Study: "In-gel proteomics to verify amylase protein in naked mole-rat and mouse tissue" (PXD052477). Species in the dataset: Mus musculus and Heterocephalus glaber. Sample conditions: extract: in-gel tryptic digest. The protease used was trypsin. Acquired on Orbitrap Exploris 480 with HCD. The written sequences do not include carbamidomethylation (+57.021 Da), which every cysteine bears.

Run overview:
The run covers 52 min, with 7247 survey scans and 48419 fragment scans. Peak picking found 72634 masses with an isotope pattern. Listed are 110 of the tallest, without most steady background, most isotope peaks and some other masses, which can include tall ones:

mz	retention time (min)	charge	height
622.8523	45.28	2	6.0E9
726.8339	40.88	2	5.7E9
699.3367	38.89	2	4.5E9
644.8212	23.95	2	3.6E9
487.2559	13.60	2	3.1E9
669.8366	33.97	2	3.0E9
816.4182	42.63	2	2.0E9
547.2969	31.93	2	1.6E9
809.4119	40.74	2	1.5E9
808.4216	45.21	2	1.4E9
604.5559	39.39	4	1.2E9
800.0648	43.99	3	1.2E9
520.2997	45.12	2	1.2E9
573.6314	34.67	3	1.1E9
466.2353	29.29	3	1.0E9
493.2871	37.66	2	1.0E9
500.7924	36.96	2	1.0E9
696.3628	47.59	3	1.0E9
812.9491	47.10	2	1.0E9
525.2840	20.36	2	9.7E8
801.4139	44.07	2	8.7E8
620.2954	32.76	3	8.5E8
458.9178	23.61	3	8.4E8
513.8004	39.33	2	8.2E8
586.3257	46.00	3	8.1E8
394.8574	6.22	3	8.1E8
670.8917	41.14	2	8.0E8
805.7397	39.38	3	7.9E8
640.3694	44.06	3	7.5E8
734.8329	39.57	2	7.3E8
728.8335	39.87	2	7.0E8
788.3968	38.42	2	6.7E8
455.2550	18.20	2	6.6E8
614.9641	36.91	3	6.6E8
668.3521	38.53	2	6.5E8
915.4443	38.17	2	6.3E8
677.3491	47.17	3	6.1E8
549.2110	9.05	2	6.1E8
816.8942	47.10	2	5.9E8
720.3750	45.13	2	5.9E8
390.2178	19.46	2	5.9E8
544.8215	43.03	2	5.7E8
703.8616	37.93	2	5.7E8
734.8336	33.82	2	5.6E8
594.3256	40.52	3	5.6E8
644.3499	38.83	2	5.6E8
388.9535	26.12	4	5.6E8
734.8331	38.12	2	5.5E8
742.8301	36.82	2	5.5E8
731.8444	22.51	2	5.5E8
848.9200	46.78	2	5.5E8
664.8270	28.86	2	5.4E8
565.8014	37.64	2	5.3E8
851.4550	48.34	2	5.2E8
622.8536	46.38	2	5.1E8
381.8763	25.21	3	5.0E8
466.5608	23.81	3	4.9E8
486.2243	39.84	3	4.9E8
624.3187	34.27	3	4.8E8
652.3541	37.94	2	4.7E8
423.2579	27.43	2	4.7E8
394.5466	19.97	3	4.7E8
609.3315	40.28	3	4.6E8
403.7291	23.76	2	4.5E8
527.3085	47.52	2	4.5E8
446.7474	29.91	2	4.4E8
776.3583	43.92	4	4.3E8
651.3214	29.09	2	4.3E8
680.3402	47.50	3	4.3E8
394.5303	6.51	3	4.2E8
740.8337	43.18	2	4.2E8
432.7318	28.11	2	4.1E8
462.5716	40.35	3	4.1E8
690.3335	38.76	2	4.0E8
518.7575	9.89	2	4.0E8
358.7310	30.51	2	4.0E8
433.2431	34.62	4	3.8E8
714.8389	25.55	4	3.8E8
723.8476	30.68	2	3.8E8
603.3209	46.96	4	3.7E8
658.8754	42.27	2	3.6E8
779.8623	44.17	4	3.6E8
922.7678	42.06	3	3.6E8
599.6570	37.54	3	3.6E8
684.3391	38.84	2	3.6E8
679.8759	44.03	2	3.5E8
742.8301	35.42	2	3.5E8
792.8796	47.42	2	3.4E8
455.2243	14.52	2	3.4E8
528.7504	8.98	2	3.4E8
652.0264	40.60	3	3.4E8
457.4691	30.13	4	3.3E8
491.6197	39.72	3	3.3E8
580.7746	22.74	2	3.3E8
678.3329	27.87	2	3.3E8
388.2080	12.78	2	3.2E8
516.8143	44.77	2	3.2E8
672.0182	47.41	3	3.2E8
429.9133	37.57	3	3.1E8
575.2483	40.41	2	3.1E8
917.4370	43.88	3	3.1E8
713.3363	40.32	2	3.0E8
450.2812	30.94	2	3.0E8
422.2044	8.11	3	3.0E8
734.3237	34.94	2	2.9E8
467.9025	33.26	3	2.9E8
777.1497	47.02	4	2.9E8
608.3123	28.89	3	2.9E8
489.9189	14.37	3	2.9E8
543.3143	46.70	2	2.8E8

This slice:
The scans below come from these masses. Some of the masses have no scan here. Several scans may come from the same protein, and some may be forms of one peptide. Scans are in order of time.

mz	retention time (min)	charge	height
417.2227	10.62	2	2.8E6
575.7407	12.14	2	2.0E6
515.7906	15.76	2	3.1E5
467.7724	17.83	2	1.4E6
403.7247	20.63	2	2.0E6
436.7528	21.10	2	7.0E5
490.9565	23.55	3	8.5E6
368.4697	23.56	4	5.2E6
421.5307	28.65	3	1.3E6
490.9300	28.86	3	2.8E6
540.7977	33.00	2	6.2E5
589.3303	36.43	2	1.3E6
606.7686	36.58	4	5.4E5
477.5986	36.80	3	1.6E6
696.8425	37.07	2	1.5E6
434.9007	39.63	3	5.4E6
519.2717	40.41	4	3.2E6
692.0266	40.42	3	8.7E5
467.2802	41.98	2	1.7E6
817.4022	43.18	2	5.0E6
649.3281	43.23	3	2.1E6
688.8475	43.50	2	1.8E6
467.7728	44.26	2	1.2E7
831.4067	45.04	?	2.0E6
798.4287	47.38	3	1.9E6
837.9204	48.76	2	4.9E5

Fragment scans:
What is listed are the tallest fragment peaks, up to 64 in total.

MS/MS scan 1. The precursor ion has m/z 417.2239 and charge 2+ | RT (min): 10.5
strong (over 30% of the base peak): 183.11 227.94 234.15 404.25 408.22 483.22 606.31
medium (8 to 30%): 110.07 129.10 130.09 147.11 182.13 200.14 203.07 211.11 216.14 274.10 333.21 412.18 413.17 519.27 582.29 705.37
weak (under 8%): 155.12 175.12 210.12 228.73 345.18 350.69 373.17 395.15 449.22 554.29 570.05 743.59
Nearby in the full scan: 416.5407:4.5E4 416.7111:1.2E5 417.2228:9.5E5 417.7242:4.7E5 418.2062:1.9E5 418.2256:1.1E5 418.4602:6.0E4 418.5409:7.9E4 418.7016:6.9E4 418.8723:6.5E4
What it could be:
* QVSDAVSK: 0.99
Matched peaks: 147.11 -> y1, 234.15 -> y2, 333.21 -> y3, 404.25 -> y4, 519.27 -> y5, 606.31 -> y6, 705.37 -> y7, 129.10 -> y1-H2O, 130.09 -> y1-NH3, 216.14 -> y2-H2O, 210.12 -> b2-H2O, 211.11 -> b2-NH3, 412.18 -> b4-H2O, 413.17 -> b4-NH3, 483.22 -> b5-H2O, 582.29 -> b6-H2O, 200.14 -> a2, 408.22 -> precursor-H2O++, 203.07 -> internal SD, 274.10 -> internal SDA, 373.17 -> internal VSDA

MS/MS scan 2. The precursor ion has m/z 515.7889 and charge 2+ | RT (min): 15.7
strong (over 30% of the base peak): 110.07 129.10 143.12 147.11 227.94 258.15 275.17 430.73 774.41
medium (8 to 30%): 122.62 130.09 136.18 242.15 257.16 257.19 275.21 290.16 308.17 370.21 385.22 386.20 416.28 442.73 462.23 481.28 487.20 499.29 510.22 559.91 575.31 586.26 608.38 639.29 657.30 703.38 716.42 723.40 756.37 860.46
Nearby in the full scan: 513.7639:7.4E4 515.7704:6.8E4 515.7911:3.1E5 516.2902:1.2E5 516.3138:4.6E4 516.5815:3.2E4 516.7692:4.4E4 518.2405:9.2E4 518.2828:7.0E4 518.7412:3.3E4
What it could be:
* GIHDSFVKK: 0.99
Matched peaks: 147.11 -> y1, 275.21 -> y2, 608.38 -> y5, 723.40 -> y6, 860.46 -> y7, 430.73 -> y7++, 308.17 -> b3, 510.22 -> b5, 657.30 -> b6, 756.37 -> b7, 442.73 -> b8++, 129.10 -> y1-H2O, 130.09 -> y1-NH3, 257.19 -> y2-H2O, 290.16 -> b3-H2O, 639.29 -> b6-H2O, 143.12 -> a2, 110.07 -> imm H

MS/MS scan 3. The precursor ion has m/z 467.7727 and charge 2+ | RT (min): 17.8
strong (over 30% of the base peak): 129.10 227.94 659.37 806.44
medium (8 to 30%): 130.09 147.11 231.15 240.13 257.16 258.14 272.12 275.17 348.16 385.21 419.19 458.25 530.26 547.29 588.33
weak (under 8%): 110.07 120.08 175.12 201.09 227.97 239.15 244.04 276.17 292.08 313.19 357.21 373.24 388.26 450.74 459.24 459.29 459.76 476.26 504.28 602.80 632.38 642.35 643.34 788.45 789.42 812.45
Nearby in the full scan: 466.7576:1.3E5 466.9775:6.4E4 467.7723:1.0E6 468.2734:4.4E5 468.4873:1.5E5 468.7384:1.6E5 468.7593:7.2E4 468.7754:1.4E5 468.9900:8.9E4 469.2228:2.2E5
What it could be:
* KFAEAIQK: 0.99
Matched peaks: 147.11 -> y1, 275.17 -> y2, 388.26 -> y3, 459.29 -> y4, 588.33 -> y5, 659.37 -> y6, 806.44 -> y7, 276.17 -> b2, 476.26 -> b4, 547.29 -> b5, 129.10 -> y1-H2O, 130.09 -> y1-NH3, 257.16 -> y2-H2O, 258.14 -> y2-NH3, 789.42 -> y7-NH3, 530.26 -> b5-NH3, 201.09 -> internal AE, 272.12 -> internal AEA, 313.19 -> internal AIQ, 348.16 -> internal FAE, 385.21 -> internal AEAI, 419.19 -> internal FAEA, 120.08 -> imm F

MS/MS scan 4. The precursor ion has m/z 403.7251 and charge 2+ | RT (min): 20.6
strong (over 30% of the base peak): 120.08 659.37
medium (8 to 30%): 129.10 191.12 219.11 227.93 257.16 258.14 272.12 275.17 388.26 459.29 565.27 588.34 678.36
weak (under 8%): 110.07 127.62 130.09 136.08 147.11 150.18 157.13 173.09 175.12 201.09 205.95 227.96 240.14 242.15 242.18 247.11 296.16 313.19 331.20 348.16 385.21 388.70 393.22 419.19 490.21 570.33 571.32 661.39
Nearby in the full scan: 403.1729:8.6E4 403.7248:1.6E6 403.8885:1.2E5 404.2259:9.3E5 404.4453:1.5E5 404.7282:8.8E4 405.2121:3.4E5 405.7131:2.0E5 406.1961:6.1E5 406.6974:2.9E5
Against scan 3, this peptide measures about 128.10 Da lighter. Shared peaks include scan 3's y1, y2, y3, y4, y5 and y6. Moved by the same mass: that scan's b4 to 348.16 (b3 here), b5 to 419.19 (b4 here).
What it could be:
* FAEAIQK: 0.99
Matched peaks: 147.11 -> y1, 275.17 -> y2, 388.26 -> y3, 459.29 -> y4, 588.34 -> y5, 659.37 -> y6, 219.11 -> b2, 348.16 -> b3, 419.19 -> b4, 129.10 -> y1-H2O, 130.09 -> y1-NH3, 257.16 -> y2-H2O, 258.14 -> y2-NH3, 570.33 -> y5-H2O, 191.12 -> a2, 173.09 -> internal AE-CO, 201.09 -> internal AE, 242.15 -> internal IQ, 272.12 -> internal AEA, 313.19 -> internal AIQ, 385.21 -> internal AEAI, 120.08 -> imm F

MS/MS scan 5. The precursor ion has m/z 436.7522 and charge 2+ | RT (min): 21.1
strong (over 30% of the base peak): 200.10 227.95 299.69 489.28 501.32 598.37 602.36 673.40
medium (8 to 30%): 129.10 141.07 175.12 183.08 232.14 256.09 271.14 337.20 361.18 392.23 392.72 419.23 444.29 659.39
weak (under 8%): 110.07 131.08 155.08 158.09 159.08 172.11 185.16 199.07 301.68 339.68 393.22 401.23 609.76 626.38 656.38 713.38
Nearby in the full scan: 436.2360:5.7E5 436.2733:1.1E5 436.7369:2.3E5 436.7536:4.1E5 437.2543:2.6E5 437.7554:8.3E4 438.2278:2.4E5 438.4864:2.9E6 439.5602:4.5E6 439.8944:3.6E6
What it could be: unidentified

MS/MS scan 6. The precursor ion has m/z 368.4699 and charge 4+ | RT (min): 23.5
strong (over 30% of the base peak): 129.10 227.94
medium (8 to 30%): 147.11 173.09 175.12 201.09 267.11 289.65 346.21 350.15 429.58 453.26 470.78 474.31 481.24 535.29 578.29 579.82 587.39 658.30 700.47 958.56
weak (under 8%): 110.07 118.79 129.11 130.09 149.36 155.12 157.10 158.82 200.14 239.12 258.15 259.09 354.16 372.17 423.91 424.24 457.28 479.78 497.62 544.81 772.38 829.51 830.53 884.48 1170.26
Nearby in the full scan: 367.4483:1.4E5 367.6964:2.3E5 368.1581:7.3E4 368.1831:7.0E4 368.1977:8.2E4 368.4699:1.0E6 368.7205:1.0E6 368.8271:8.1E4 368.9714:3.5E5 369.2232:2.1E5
What it could be:
* IAKAEEELIKAQK: 0.99
Matched peaks: 147.11 -> y1, 346.21 -> y3, 474.31 -> y4, 587.39 -> y5, 700.47 -> y6, 829.51 -> y7, 958.56 -> y8, 479.78 -> y8++, 579.82 -> y10++, 429.58 -> y11+++, 453.26 -> y12+++, 884.48 -> b8, 129.10 -> y1-H2O, 130.09 -> y1-NH3, 258.15 -> y2-NH3, 457.28 -> y4-NH3, 470.78 -> y8-H2O++, 535.29 -> y9-H2O++

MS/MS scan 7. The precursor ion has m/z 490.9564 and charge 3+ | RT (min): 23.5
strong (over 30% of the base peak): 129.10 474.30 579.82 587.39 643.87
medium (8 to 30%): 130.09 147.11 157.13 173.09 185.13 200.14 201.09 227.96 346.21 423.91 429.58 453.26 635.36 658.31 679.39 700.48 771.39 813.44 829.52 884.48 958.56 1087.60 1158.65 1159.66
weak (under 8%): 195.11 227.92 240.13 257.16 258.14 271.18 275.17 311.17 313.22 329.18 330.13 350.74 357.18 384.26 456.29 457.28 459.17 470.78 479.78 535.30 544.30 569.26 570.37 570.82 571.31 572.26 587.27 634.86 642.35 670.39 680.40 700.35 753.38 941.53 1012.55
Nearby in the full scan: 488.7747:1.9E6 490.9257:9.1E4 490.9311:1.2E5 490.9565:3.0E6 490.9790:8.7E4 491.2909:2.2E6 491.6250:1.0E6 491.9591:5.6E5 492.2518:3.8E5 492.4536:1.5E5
The same neutral mass as scan 6, in a different charge state and at about the same time. The peaks in common include scan 6's y5, y6, y7, y8, y8++, y10++, y11+++ and y12+++.
What it could be:
* IAKAEEELIKAQK: 0.99
Matched peaks: 147.11 -> y1, 275.17 -> y2, 346.21 -> y3, 474.30 -> y4, 587.39 -> y5, 700.48 -> y6, 350.74 -> y6++, 829.52 -> y7, 958.56 -> y8, 479.78 -> y8++, 1087.60 -> y9, 544.30 -> y9++, 1158.65 -> y10, 579.82 -> y10++, 643.87 -> y11++, 429.58 -> y11+++, 679.39 -> y12++, 453.26 -> y12+++, 185.13 -> b2, 313.22 -> b3, 384.26 -> b4, 642.35 -> b6, 771.39 -> b7, 884.48 -> b8, 129.10 -> y1-H2O, 130.09 -> y1-NH3, 257.16 -> y2-H2O, 258.14 -> y2-NH3, 329.18 -> y3-NH3, 456.29 -> y4-H2O, 457.28 -> y4-NH3, 570.37 -> y5-NH3, 941.53 -> y8-NH3, 470.78 -> y8-H2O++, 535.30 -> y9-H2O++, 570.82 -> y10-H2O++, 571.31 -> y10-NH3++, 634.86 -> y11-H2O++, 635.36 -> y11-NH3++, 670.39 -> y12-H2O++, 753.38 -> b7-H2O, 157.13 -> a2, 173.09 -> internal AE-CO, 200.14 -> internal AK, 201.09 -> internal AE, 271.18 -> internal AKA, 330.13 -> internal AEE

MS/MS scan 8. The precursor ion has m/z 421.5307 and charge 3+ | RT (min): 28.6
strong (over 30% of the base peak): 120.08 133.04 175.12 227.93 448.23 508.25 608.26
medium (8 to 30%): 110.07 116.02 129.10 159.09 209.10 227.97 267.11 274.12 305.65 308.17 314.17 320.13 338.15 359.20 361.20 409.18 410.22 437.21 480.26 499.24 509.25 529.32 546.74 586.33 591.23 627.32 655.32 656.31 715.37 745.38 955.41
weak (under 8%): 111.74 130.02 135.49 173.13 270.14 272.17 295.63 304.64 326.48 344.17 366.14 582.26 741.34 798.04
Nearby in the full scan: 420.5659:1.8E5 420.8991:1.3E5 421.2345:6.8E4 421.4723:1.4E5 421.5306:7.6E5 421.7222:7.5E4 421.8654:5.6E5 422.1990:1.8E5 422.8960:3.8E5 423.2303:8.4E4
What it could be:
* VAHEAFCSWR: 0.99
Matched peaks: 175.12 -> y1, 361.20 -> y2, 448.23 -> y3, 608.26 -> y4, 955.41 -> y7, 546.74 -> y8++, 582.26 -> y9++, 308.17 -> b3, 437.21 -> b4, 508.25 -> b5, 655.32 -> b6, 344.17 -> y2-NH3, 591.23 -> y4-NH3, 295.63 -> y4-H2O++, 480.26 -> a5, 209.10 -> internal AH, 267.11 -> internal HE, 274.12 -> internal SW, 338.15 -> internal AHE, 409.18 -> internal AHEA, 110.07 -> imm H, 120.08 -> imm F, 133.04 -> imm C(cam), 159.09 -> imm W

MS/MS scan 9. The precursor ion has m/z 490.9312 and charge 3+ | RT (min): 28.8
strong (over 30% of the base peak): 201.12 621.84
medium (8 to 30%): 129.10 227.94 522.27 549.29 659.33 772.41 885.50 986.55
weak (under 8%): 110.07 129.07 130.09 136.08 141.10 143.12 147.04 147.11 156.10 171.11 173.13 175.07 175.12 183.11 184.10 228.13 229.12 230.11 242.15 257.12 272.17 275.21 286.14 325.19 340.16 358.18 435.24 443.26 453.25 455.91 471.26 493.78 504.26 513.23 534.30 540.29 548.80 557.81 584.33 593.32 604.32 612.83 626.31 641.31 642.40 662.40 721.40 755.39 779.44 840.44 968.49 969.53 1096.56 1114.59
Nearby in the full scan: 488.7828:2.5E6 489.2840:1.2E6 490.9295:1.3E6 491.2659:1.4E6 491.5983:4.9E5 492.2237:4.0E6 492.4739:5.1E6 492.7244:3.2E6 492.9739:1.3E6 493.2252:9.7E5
What it could be:
* DIGAQTLLHSCKK: 0.99
Matched peaks: 147.11 -> y1, 275.21 -> y2, 435.24 -> y3, 522.27 -> y4, 659.33 -> y5, 772.41 -> y6, 885.50 -> y7, 443.26 -> y7++, 986.55 -> y8, 493.78 -> y8++, 557.81 -> y9++, 593.32 -> y10++, 621.84 -> y11++, 229.12 -> b2, 286.14 -> b3, 129.10 -> y1-H2O, 130.09 -> y1-NH3, 504.26 -> y4-H2O, 641.31 -> y5-H2O, 755.39 -> y6-NH3, 969.53 -> y8-NH3, 548.80 -> y9-H2O++, 549.29 -> y9-NH3++, 612.83 -> y11-H2O++, 201.12 -> a2, 129.07 -> internal GA, 143.12 -> internal IG-CO, 171.11 -> internal IG, 230.11 -> internal QT, 242.15 -> internal IGA, 257.12 -> internal GAQ, 513.23 -> internal HSCK, 110.07 -> imm H

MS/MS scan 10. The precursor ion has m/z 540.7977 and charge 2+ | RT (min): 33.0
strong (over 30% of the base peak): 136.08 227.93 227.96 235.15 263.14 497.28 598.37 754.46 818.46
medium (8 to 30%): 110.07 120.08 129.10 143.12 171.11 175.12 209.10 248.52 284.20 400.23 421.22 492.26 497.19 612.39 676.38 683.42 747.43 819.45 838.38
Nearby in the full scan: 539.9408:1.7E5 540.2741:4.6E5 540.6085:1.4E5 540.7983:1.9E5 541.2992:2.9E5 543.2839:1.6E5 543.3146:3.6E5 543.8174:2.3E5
What it could be:
* YVAAALAVM(+15.99)R: 0.99
Matched peaks: 175.12 -> y1, 421.22 -> y3, 492.26 -> y4, 676.38 -> y6, 818.46 -> y8, 263.14 -> b2, 612.39 -> y6-CH4SO, 683.42 -> y7-CH4SO, 754.46 -> y8-CH4SO, 235.15 -> a2, 284.20 -> internal LAV, 136.08 -> imm Y

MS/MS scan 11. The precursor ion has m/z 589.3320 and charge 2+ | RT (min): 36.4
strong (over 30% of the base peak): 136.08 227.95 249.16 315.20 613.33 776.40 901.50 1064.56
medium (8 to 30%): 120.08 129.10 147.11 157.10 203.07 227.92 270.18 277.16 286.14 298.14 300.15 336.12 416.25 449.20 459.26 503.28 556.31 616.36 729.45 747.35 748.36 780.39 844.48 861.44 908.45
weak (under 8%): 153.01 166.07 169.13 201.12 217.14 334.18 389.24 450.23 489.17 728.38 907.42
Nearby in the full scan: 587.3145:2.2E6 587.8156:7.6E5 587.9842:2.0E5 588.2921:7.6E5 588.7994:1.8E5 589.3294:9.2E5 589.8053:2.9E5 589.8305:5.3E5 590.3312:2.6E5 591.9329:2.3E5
What it could be:
* IYGDIISTPAK: 0.90
Matched peaks: 147.11 -> y1, 315.20 -> y3, 416.25 -> y4, 503.28 -> y5, 616.36 -> y6, 729.45 -> y7, 844.48 -> y8, 901.50 -> y9, 1064.56 -> y10, 277.16 -> b2, 334.18 -> b3, 449.20 -> b4, 129.10 -> y1-H2O, 201.12 -> y2-NH3, 249.16 -> a2, 286.14 -> internal GDI, 336.12 -> internal YGD, 136.08 -> imm Y

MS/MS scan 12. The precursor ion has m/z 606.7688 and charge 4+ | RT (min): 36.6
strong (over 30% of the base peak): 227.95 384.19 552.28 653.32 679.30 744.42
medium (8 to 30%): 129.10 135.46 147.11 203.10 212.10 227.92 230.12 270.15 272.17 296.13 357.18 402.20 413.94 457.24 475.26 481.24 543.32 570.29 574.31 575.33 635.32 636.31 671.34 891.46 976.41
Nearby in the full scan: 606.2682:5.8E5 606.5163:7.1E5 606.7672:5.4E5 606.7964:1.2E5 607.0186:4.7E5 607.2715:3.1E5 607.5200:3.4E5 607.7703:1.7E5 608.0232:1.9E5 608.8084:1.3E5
What it could be: none found

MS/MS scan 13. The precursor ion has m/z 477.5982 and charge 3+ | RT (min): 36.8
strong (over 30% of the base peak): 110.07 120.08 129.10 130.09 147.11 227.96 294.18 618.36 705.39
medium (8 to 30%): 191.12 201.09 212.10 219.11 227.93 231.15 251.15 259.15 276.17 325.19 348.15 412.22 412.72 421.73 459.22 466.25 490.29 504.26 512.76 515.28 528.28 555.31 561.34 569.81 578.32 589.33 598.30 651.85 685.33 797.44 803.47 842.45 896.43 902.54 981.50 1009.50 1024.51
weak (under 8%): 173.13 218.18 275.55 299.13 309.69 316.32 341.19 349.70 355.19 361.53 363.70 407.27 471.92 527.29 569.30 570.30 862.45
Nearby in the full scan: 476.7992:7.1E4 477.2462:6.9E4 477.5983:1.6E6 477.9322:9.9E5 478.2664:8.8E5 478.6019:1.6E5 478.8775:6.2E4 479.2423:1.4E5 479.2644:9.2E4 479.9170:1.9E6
What it could be:
* KFAELHSPNIFK: 0.99
Matched peaks: 147.11 -> y1, 294.18 -> y2, 407.27 -> y3, 618.36 -> y5, 309.69 -> y5++, 705.39 -> y6, 842.45 -> y7, 421.73 -> y7++, 578.32 -> y10++, 651.85 -> y11++, 276.17 -> b2, 589.33 -> b5, 363.70 -> b6++, 1024.51 -> b9, 512.76 -> b9++, 569.30 -> b10++, 129.10 -> y1-H2O, 130.09 -> y1-NH3, 412.72 -> y7-H2O++, 259.15 -> b2-NH3, 459.22 -> b4-NH3, 355.19 -> b6-NH3++, 504.26 -> b9-NH3++, 471.92 -> precursor-NH3+++, 191.12 -> internal FA-CO, 201.09 -> internal AE, 212.10 -> internal PN, 219.11 -> internal FA, 251.15 -> internal LH, 299.13 -> internal SPN, 325.19 -> internal PNI, 348.15 -> internal FAE, 110.07 -> imm H, 120.08 -> imm F

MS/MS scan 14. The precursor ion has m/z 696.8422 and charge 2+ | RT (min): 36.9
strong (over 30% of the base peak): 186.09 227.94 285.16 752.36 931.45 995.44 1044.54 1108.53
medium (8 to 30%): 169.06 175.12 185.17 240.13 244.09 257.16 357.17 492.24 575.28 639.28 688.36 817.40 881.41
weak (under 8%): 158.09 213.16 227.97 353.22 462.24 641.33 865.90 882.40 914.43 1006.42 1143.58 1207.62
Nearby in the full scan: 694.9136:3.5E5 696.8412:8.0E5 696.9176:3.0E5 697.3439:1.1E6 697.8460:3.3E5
What it could be:
* ANVINEIM(+15.99)STER: 0.99
Matched peaks: 175.12 -> y1, 492.24 -> y4, 639.28 -> y5, 752.36 -> y6, 881.41 -> y7, 995.44 -> y8, 1108.53 -> y9, 186.09 -> b2, 285.16 -> b3, 641.33 -> b6, 575.28 -> y5-CH4SO, 688.36 -> y6-CH4SO, 817.40 -> y7-CH4SO, 931.45 -> y8-CH4SO, 1044.54 -> y9-CH4SO, 169.06 -> b2-NH3, 158.09 -> a2, 257.16 -> a3, 185.17 -> internal VI-CO, 213.16 -> internal VI, 244.09 -> internal NE, 357.17 -> internal INE

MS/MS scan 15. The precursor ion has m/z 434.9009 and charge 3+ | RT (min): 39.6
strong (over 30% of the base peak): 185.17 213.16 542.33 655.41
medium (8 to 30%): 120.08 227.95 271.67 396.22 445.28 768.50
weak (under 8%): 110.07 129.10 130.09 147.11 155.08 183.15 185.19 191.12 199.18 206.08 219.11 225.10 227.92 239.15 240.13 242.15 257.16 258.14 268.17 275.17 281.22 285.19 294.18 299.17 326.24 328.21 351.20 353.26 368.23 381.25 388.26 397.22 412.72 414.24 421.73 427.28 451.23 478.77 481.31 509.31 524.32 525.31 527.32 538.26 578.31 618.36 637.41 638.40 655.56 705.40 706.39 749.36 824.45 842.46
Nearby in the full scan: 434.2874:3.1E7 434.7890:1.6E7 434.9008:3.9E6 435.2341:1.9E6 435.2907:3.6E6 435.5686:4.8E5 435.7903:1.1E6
Against scan 13, this peptide measures about 128.09 Da lighter. Shared peaks include that scan's y1, y2, y5, y6, y7, y7++ and y10++.
What it could be:
* FAELHSPNIFK: 0.90
Matched peaks: 147.11 -> y1, 294.18 -> y2, 618.36 -> y5, 705.40 -> y6, 842.46 -> y7, 421.73 -> y7++, 578.31 -> y10++, 219.11 -> b2, 129.10 -> y1-H2O, 130.09 -> y1-NH3, 824.45 -> y7-H2O, 412.72 -> y7-H2O++, 191.12 -> a2, 110.07 -> imm H, 120.08 -> imm F

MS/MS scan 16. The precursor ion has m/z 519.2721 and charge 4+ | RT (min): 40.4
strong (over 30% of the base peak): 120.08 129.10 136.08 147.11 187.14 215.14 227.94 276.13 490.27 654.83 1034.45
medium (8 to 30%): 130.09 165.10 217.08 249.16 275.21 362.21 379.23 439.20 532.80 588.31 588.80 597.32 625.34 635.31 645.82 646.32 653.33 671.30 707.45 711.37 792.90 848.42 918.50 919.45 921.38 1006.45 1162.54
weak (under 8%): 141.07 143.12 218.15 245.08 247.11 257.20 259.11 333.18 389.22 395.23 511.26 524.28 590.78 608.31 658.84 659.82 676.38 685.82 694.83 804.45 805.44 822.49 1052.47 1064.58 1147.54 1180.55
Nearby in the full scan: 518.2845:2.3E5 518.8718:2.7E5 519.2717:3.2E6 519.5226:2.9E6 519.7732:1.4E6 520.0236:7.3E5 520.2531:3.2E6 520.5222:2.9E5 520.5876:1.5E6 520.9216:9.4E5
What it could be:
* TLFQYIDENQDRYIKK: 0.99
Matched peaks: 147.11 -> y1, 275.21 -> y2, 707.45 -> y5, 822.49 -> y6, 1064.58 -> y8, 532.80 -> y8++, 597.32 -> y9++, 654.83 -> y10++, 711.37 -> y11++, 792.90 -> y12++, 215.14 -> b2, 362.21 -> b3, 490.27 -> b4, 653.33 -> b5, 129.10 -> y1-H2O, 130.09 -> y1-NH3, 257.20 -> y2-H2O, 524.28 -> y8-NH3++, 588.31 -> y9-H2O++, 588.80 -> y9-NH3++, 645.82 -> y10-H2O++, 646.32 -> y10-NH3++, 848.42 -> y13-NH3++, 635.31 -> b5-H2O, 187.14 -> a2, 625.34 -> a5, 217.08 -> internal DE-CO, 245.08 -> internal DE, 276.13 -> internal FQ, 389.22 -> internal LFQ, 439.20 -> internal FQY, 120.08 -> imm F, 136.08 -> imm Y

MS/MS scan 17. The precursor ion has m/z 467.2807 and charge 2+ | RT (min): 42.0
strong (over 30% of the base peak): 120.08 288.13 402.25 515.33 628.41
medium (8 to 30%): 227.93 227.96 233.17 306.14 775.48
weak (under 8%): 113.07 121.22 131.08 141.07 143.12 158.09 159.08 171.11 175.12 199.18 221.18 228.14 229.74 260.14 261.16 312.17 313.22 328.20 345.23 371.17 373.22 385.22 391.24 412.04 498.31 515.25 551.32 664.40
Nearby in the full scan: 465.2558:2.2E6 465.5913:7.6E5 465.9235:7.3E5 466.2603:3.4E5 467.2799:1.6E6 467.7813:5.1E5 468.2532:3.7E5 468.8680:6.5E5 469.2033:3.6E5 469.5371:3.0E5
What it could be:
* ASFLLNLR: 0.99
Matched peaks: 175.12 -> y1, 402.25 -> y3, 515.33 -> y4, 628.41 -> y5, 775.48 -> y6, 159.08 -> b2, 306.14 -> b3, 158.09 -> y1-NH3, 385.22 -> y3-NH3, 498.31 -> y4-NH3, 141.07 -> b2-H2O, 288.13 -> b3-H2O, 131.08 -> a2, 233.17 -> internal FL-CO, 261.16 -> internal FL, 120.08 -> imm F

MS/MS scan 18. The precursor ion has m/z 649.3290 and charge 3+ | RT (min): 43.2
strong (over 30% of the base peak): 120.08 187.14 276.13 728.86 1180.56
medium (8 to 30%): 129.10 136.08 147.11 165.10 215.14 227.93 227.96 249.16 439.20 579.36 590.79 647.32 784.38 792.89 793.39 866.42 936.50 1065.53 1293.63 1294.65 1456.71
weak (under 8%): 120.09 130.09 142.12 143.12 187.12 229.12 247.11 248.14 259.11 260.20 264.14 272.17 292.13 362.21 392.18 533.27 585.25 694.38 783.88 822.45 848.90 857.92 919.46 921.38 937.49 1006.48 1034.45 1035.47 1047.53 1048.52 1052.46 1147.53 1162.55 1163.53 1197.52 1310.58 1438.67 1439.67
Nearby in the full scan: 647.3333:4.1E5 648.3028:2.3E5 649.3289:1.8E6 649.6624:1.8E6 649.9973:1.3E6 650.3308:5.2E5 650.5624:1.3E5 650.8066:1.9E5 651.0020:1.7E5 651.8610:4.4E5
Relative to scan 16, the neutral mass is about 128.09 Da lighter. Shared peaks include scan 16's b2, b3 and y1. Moved by the same mass, divided by the ion's charge: scan 16's y5 to 579.36 (y4 here), y8 to 936.50 (y7 here), y9++ to 533.27 (y8++ here), y10++ to 590.79 (y9++ here), y11++ to 647.32 (y10++ here).
What it could be:
* TLFQYIDENQDRYIK: 0.99
Matched peaks: 147.11 -> y1, 260.20 -> y2, 579.36 -> y4, 694.38 -> y5, 822.45 -> y6, 936.50 -> y7, 1065.53 -> y8, 533.27 -> y8++, 1180.56 -> y9, 590.79 -> y9++, 1293.63 -> y10, 647.32 -> y10++, 1456.71 -> y11, 728.86 -> y11++, 792.89 -> y12++, 866.42 -> y13++, 215.14 -> b2, 362.21 -> b3, 129.10 -> y1-H2O, 130.09 -> y1-NH3, 919.46 -> y7-NH3, 1047.53 -> y8-H2O, 1048.52 -> y8-NH3, 1162.55 -> y9-H2O, 1163.53 -> y9-NH3, 1439.67 -> y11-NH3, 783.88 -> y12-H2O++, 784.38 -> y12-NH3++, 857.92 -> y13-NH3++, 187.14 -> a2, 229.12 -> internal ID, 248.14 -> internal FQ-CO, 264.14 -> internal QY-CO, 276.13 -> internal FQ, 292.13 -> internal QY, 392.18 -> internal YID, 439.20 -> internal FQY, 120.08 -> imm F, 136.08 -> imm Y, 793.39 -> y12++ M+1, 1294.65 -> y10 M+1

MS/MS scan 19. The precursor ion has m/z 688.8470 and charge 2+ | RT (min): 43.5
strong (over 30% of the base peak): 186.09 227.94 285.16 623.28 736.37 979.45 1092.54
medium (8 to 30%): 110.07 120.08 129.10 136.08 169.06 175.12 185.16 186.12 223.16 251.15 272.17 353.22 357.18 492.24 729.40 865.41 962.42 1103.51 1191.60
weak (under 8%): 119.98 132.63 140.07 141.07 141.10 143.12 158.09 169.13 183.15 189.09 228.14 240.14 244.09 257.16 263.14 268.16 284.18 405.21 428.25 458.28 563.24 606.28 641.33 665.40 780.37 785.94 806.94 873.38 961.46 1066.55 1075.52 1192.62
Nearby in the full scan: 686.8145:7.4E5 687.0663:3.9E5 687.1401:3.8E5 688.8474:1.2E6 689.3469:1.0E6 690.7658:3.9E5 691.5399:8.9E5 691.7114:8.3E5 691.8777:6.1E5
Compared with scan 14, this peptide measures about 15.99 Da lighter. Recurring here: that scan's b2, b3, b6, y1 and y4. Moved by the same mass: scan 14's y5 to 623.28, y6 to 736.37, y7 to 865.41, y8 to 979.45, y9 to 1092.54.
What it could be:
* ANVINEIMSTER: 0.99
Matched peaks: 175.12 -> y1, 405.21 -> y3, 492.24 -> y4, 623.28 -> y5, 736.37 -> y6, 865.41 -> y7, 979.45 -> y8, 1092.54 -> y9, 1191.60 -> y10, 186.09 -> b2, 285.16 -> b3, 641.33 -> b6, 962.42 -> y8-NH3, 169.06 -> b2-NH3, 158.09 -> a2, 257.16 -> a3, 189.09 -> internal ST, 228.14 -> internal IN, 244.09 -> internal NE, 357.18 -> internal INE

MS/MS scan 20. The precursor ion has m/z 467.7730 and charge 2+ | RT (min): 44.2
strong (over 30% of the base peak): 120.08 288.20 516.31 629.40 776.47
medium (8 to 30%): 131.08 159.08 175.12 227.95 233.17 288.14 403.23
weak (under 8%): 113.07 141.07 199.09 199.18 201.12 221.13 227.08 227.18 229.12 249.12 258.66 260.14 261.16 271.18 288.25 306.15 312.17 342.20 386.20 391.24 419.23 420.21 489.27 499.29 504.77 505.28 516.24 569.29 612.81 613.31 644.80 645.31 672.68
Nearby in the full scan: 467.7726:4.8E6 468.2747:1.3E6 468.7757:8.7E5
Relative to scan 17, this peptide measures about 0.98 Da heavier. Recurring here: that scan's b2, b3 and y1. Moved by the same mass: that scan's y3 to 403.23, y4 to 516.31, y5 to 629.40, y6 to 776.47.
What it could be:
* ASFLLN(+0.98)LR: 0.99
Matched peaks: 175.12 -> y1, 288.20 -> y2, 403.23 -> y3, 516.31 -> y4, 258.66 -> y4++, 629.40 -> y5, 776.47 -> y6, 159.08 -> b2, 306.15 -> b3, 419.23 -> b4, 271.18 -> y2-NH3, 386.20 -> y3-NH3, 499.29 -> y4-NH3, 141.07 -> b2-H2O, 288.14 -> b3-H2O, 131.08 -> a2, 391.24 -> a4, 199.18 -> internal LL-CO, 201.12 -> internal LN(+0.98)-CO, 227.18 -> internal LL, 229.12 -> internal LN(+0.98), 233.17 -> internal FL-CO, 261.16 -> internal FL, 342.20 -> internal LLN(+0.98), 489.27 -> internal FLLN(+0.98), 120.08 -> imm F

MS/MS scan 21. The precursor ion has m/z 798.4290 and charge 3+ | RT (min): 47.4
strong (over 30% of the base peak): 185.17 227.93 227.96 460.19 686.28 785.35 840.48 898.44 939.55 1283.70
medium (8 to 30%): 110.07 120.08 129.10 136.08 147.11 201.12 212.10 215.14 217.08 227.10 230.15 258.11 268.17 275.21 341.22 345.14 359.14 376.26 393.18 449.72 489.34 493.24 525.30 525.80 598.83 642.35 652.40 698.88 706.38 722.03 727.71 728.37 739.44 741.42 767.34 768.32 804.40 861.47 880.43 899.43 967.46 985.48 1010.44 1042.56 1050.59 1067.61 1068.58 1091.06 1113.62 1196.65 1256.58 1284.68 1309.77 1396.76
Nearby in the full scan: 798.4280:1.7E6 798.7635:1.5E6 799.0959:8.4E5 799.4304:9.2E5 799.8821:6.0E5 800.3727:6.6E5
What it could be:
* LVPNM(+15.99)TPEVISEQVTSYLTKK: 0.99
Matched peaks: 147.11 -> y1, 275.21 -> y2, 376.26 -> y3, 489.34 -> y4, 652.40 -> y5, 739.44 -> y6, 840.48 -> y7, 939.55 -> y8, 1067.61 -> y9, 1196.65 -> y10, 598.83 -> y10++, 1283.70 -> y11, 642.35 -> y11++, 1396.76 -> y12, 698.88 -> y12++, 861.47 -> y15++, 1091.06 -> y19++, 727.71 -> y19+++, 898.44 -> b8, 129.10 -> y1-H2O, 1050.59 -> y9-NH3, 525.30 -> y9-H2O++, 525.80 -> y9-NH3++, 880.43 -> b8-H2O, 185.17 -> a2, 201.12 -> internal IS, 212.10 -> internal PN, 215.14 -> internal LT, 217.08 -> internal SE, 227.10 -> internal PE, 230.15 -> internal TK, 258.11 -> internal EQ, 345.14 -> internal SEQ, 359.14 -> internal PNM(+15.99), 460.19 -> internal PNM(+15.99)T, 686.28 -> internal PNM(+15.99)TPE, 136.08 -> imm Y

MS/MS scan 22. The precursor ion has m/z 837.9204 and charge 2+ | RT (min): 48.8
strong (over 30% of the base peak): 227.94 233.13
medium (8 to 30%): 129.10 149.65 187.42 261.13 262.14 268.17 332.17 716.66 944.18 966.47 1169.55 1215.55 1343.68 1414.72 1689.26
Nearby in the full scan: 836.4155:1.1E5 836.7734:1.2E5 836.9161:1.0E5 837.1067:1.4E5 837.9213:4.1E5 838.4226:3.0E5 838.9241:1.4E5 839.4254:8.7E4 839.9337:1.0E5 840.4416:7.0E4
What it could be:
* M(+15.99)LATYLFEVSELKD: 0.90
Matched peaks: 262.14 -> y2, 966.47 -> y8, 1343.68 -> y11, 1414.72 -> y12, 261.13 -> b2, 332.17 -> b3, 268.17 -> b3-CH4SO, 233.13 -> a2

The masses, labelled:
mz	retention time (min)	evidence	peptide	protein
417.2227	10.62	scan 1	QVSDAVSK	Aldh5a1
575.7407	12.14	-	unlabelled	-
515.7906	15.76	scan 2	GIHDSFVKK	Aldh5a1
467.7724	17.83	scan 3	KFAEAIQK	Aldh5a1
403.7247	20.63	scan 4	FAEAIQK	Aldh5a1
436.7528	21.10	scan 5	unlabelled	-
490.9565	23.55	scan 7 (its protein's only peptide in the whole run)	IAKAEEELIKAQK	Bin1 (rests on one peptide)
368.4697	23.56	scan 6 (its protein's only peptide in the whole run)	IAKAEEELIKAQK	Bin1 (rests on one peptide)
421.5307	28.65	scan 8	VAHEAFCSWR	Aldh5a1
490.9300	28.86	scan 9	DIGAQTLLHSCKK	CNDP2
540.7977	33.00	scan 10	YVAAALAVM(+15.99)R	Arhgef9
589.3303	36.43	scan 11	IYGDIISTPAK	Aldh5a1
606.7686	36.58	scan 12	unlabelled	-
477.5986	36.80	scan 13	KFAELHSPNIFK	CNDP2
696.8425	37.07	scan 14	ANVINEIM(+15.99)STER	Arhgef9
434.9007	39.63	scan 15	FAELHSPNIFK	CNDP2
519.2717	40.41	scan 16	TLFQYIDENQDRYIKK	CNDP2
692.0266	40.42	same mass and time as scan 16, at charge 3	TLFQYIDENQDRYIKK	CNDP2
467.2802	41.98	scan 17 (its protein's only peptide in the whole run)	ASFLLNLR	Myo1c (rests on one peptide)
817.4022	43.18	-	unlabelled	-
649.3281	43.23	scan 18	TLFQYIDENQDRYIK	CNDP2
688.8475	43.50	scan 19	ANVINEIMSTER	Arhgef9
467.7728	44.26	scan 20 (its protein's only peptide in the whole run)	ASFLLN(+0.98)LR	Myo1c (rests on one peptide)
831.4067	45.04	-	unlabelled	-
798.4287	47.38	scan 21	LVPNM(+15.99)TPEVISEQVTSYLTKK	CNDP2
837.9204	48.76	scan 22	M(+15.99)LATYLFEVSELKD	CNDP2

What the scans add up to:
- Scans 1, 2, 3, 4, 8 and 11: 6 peptides of Succinate-semialdehyde dehydrogenase (Aldh5a1, A0AAX6PBK3, Heterocephalus glaber). These scans cover residues 83-92, 153-163, 330-345 and 374-381 of its 514 residues.
- Scans 9, 13, 15, 16, 18, 21 and 22: 7 peptides of Cytosolic non-specific dipeptidase (CNDP2, A0A0P6J1L6, Heterocephalus glaber). These scans cover residues 6-21, 290-302, 344-375 and 462-475 of its 475 residues.
- Scans 10, 14 and 19: 2 peptides of Rho guanine nucleotide exchange factor 9 (Arhgef9, Q3UTH8, Mus musculus). These scans cover residues 105-116 and 269-278 of its 516 residues.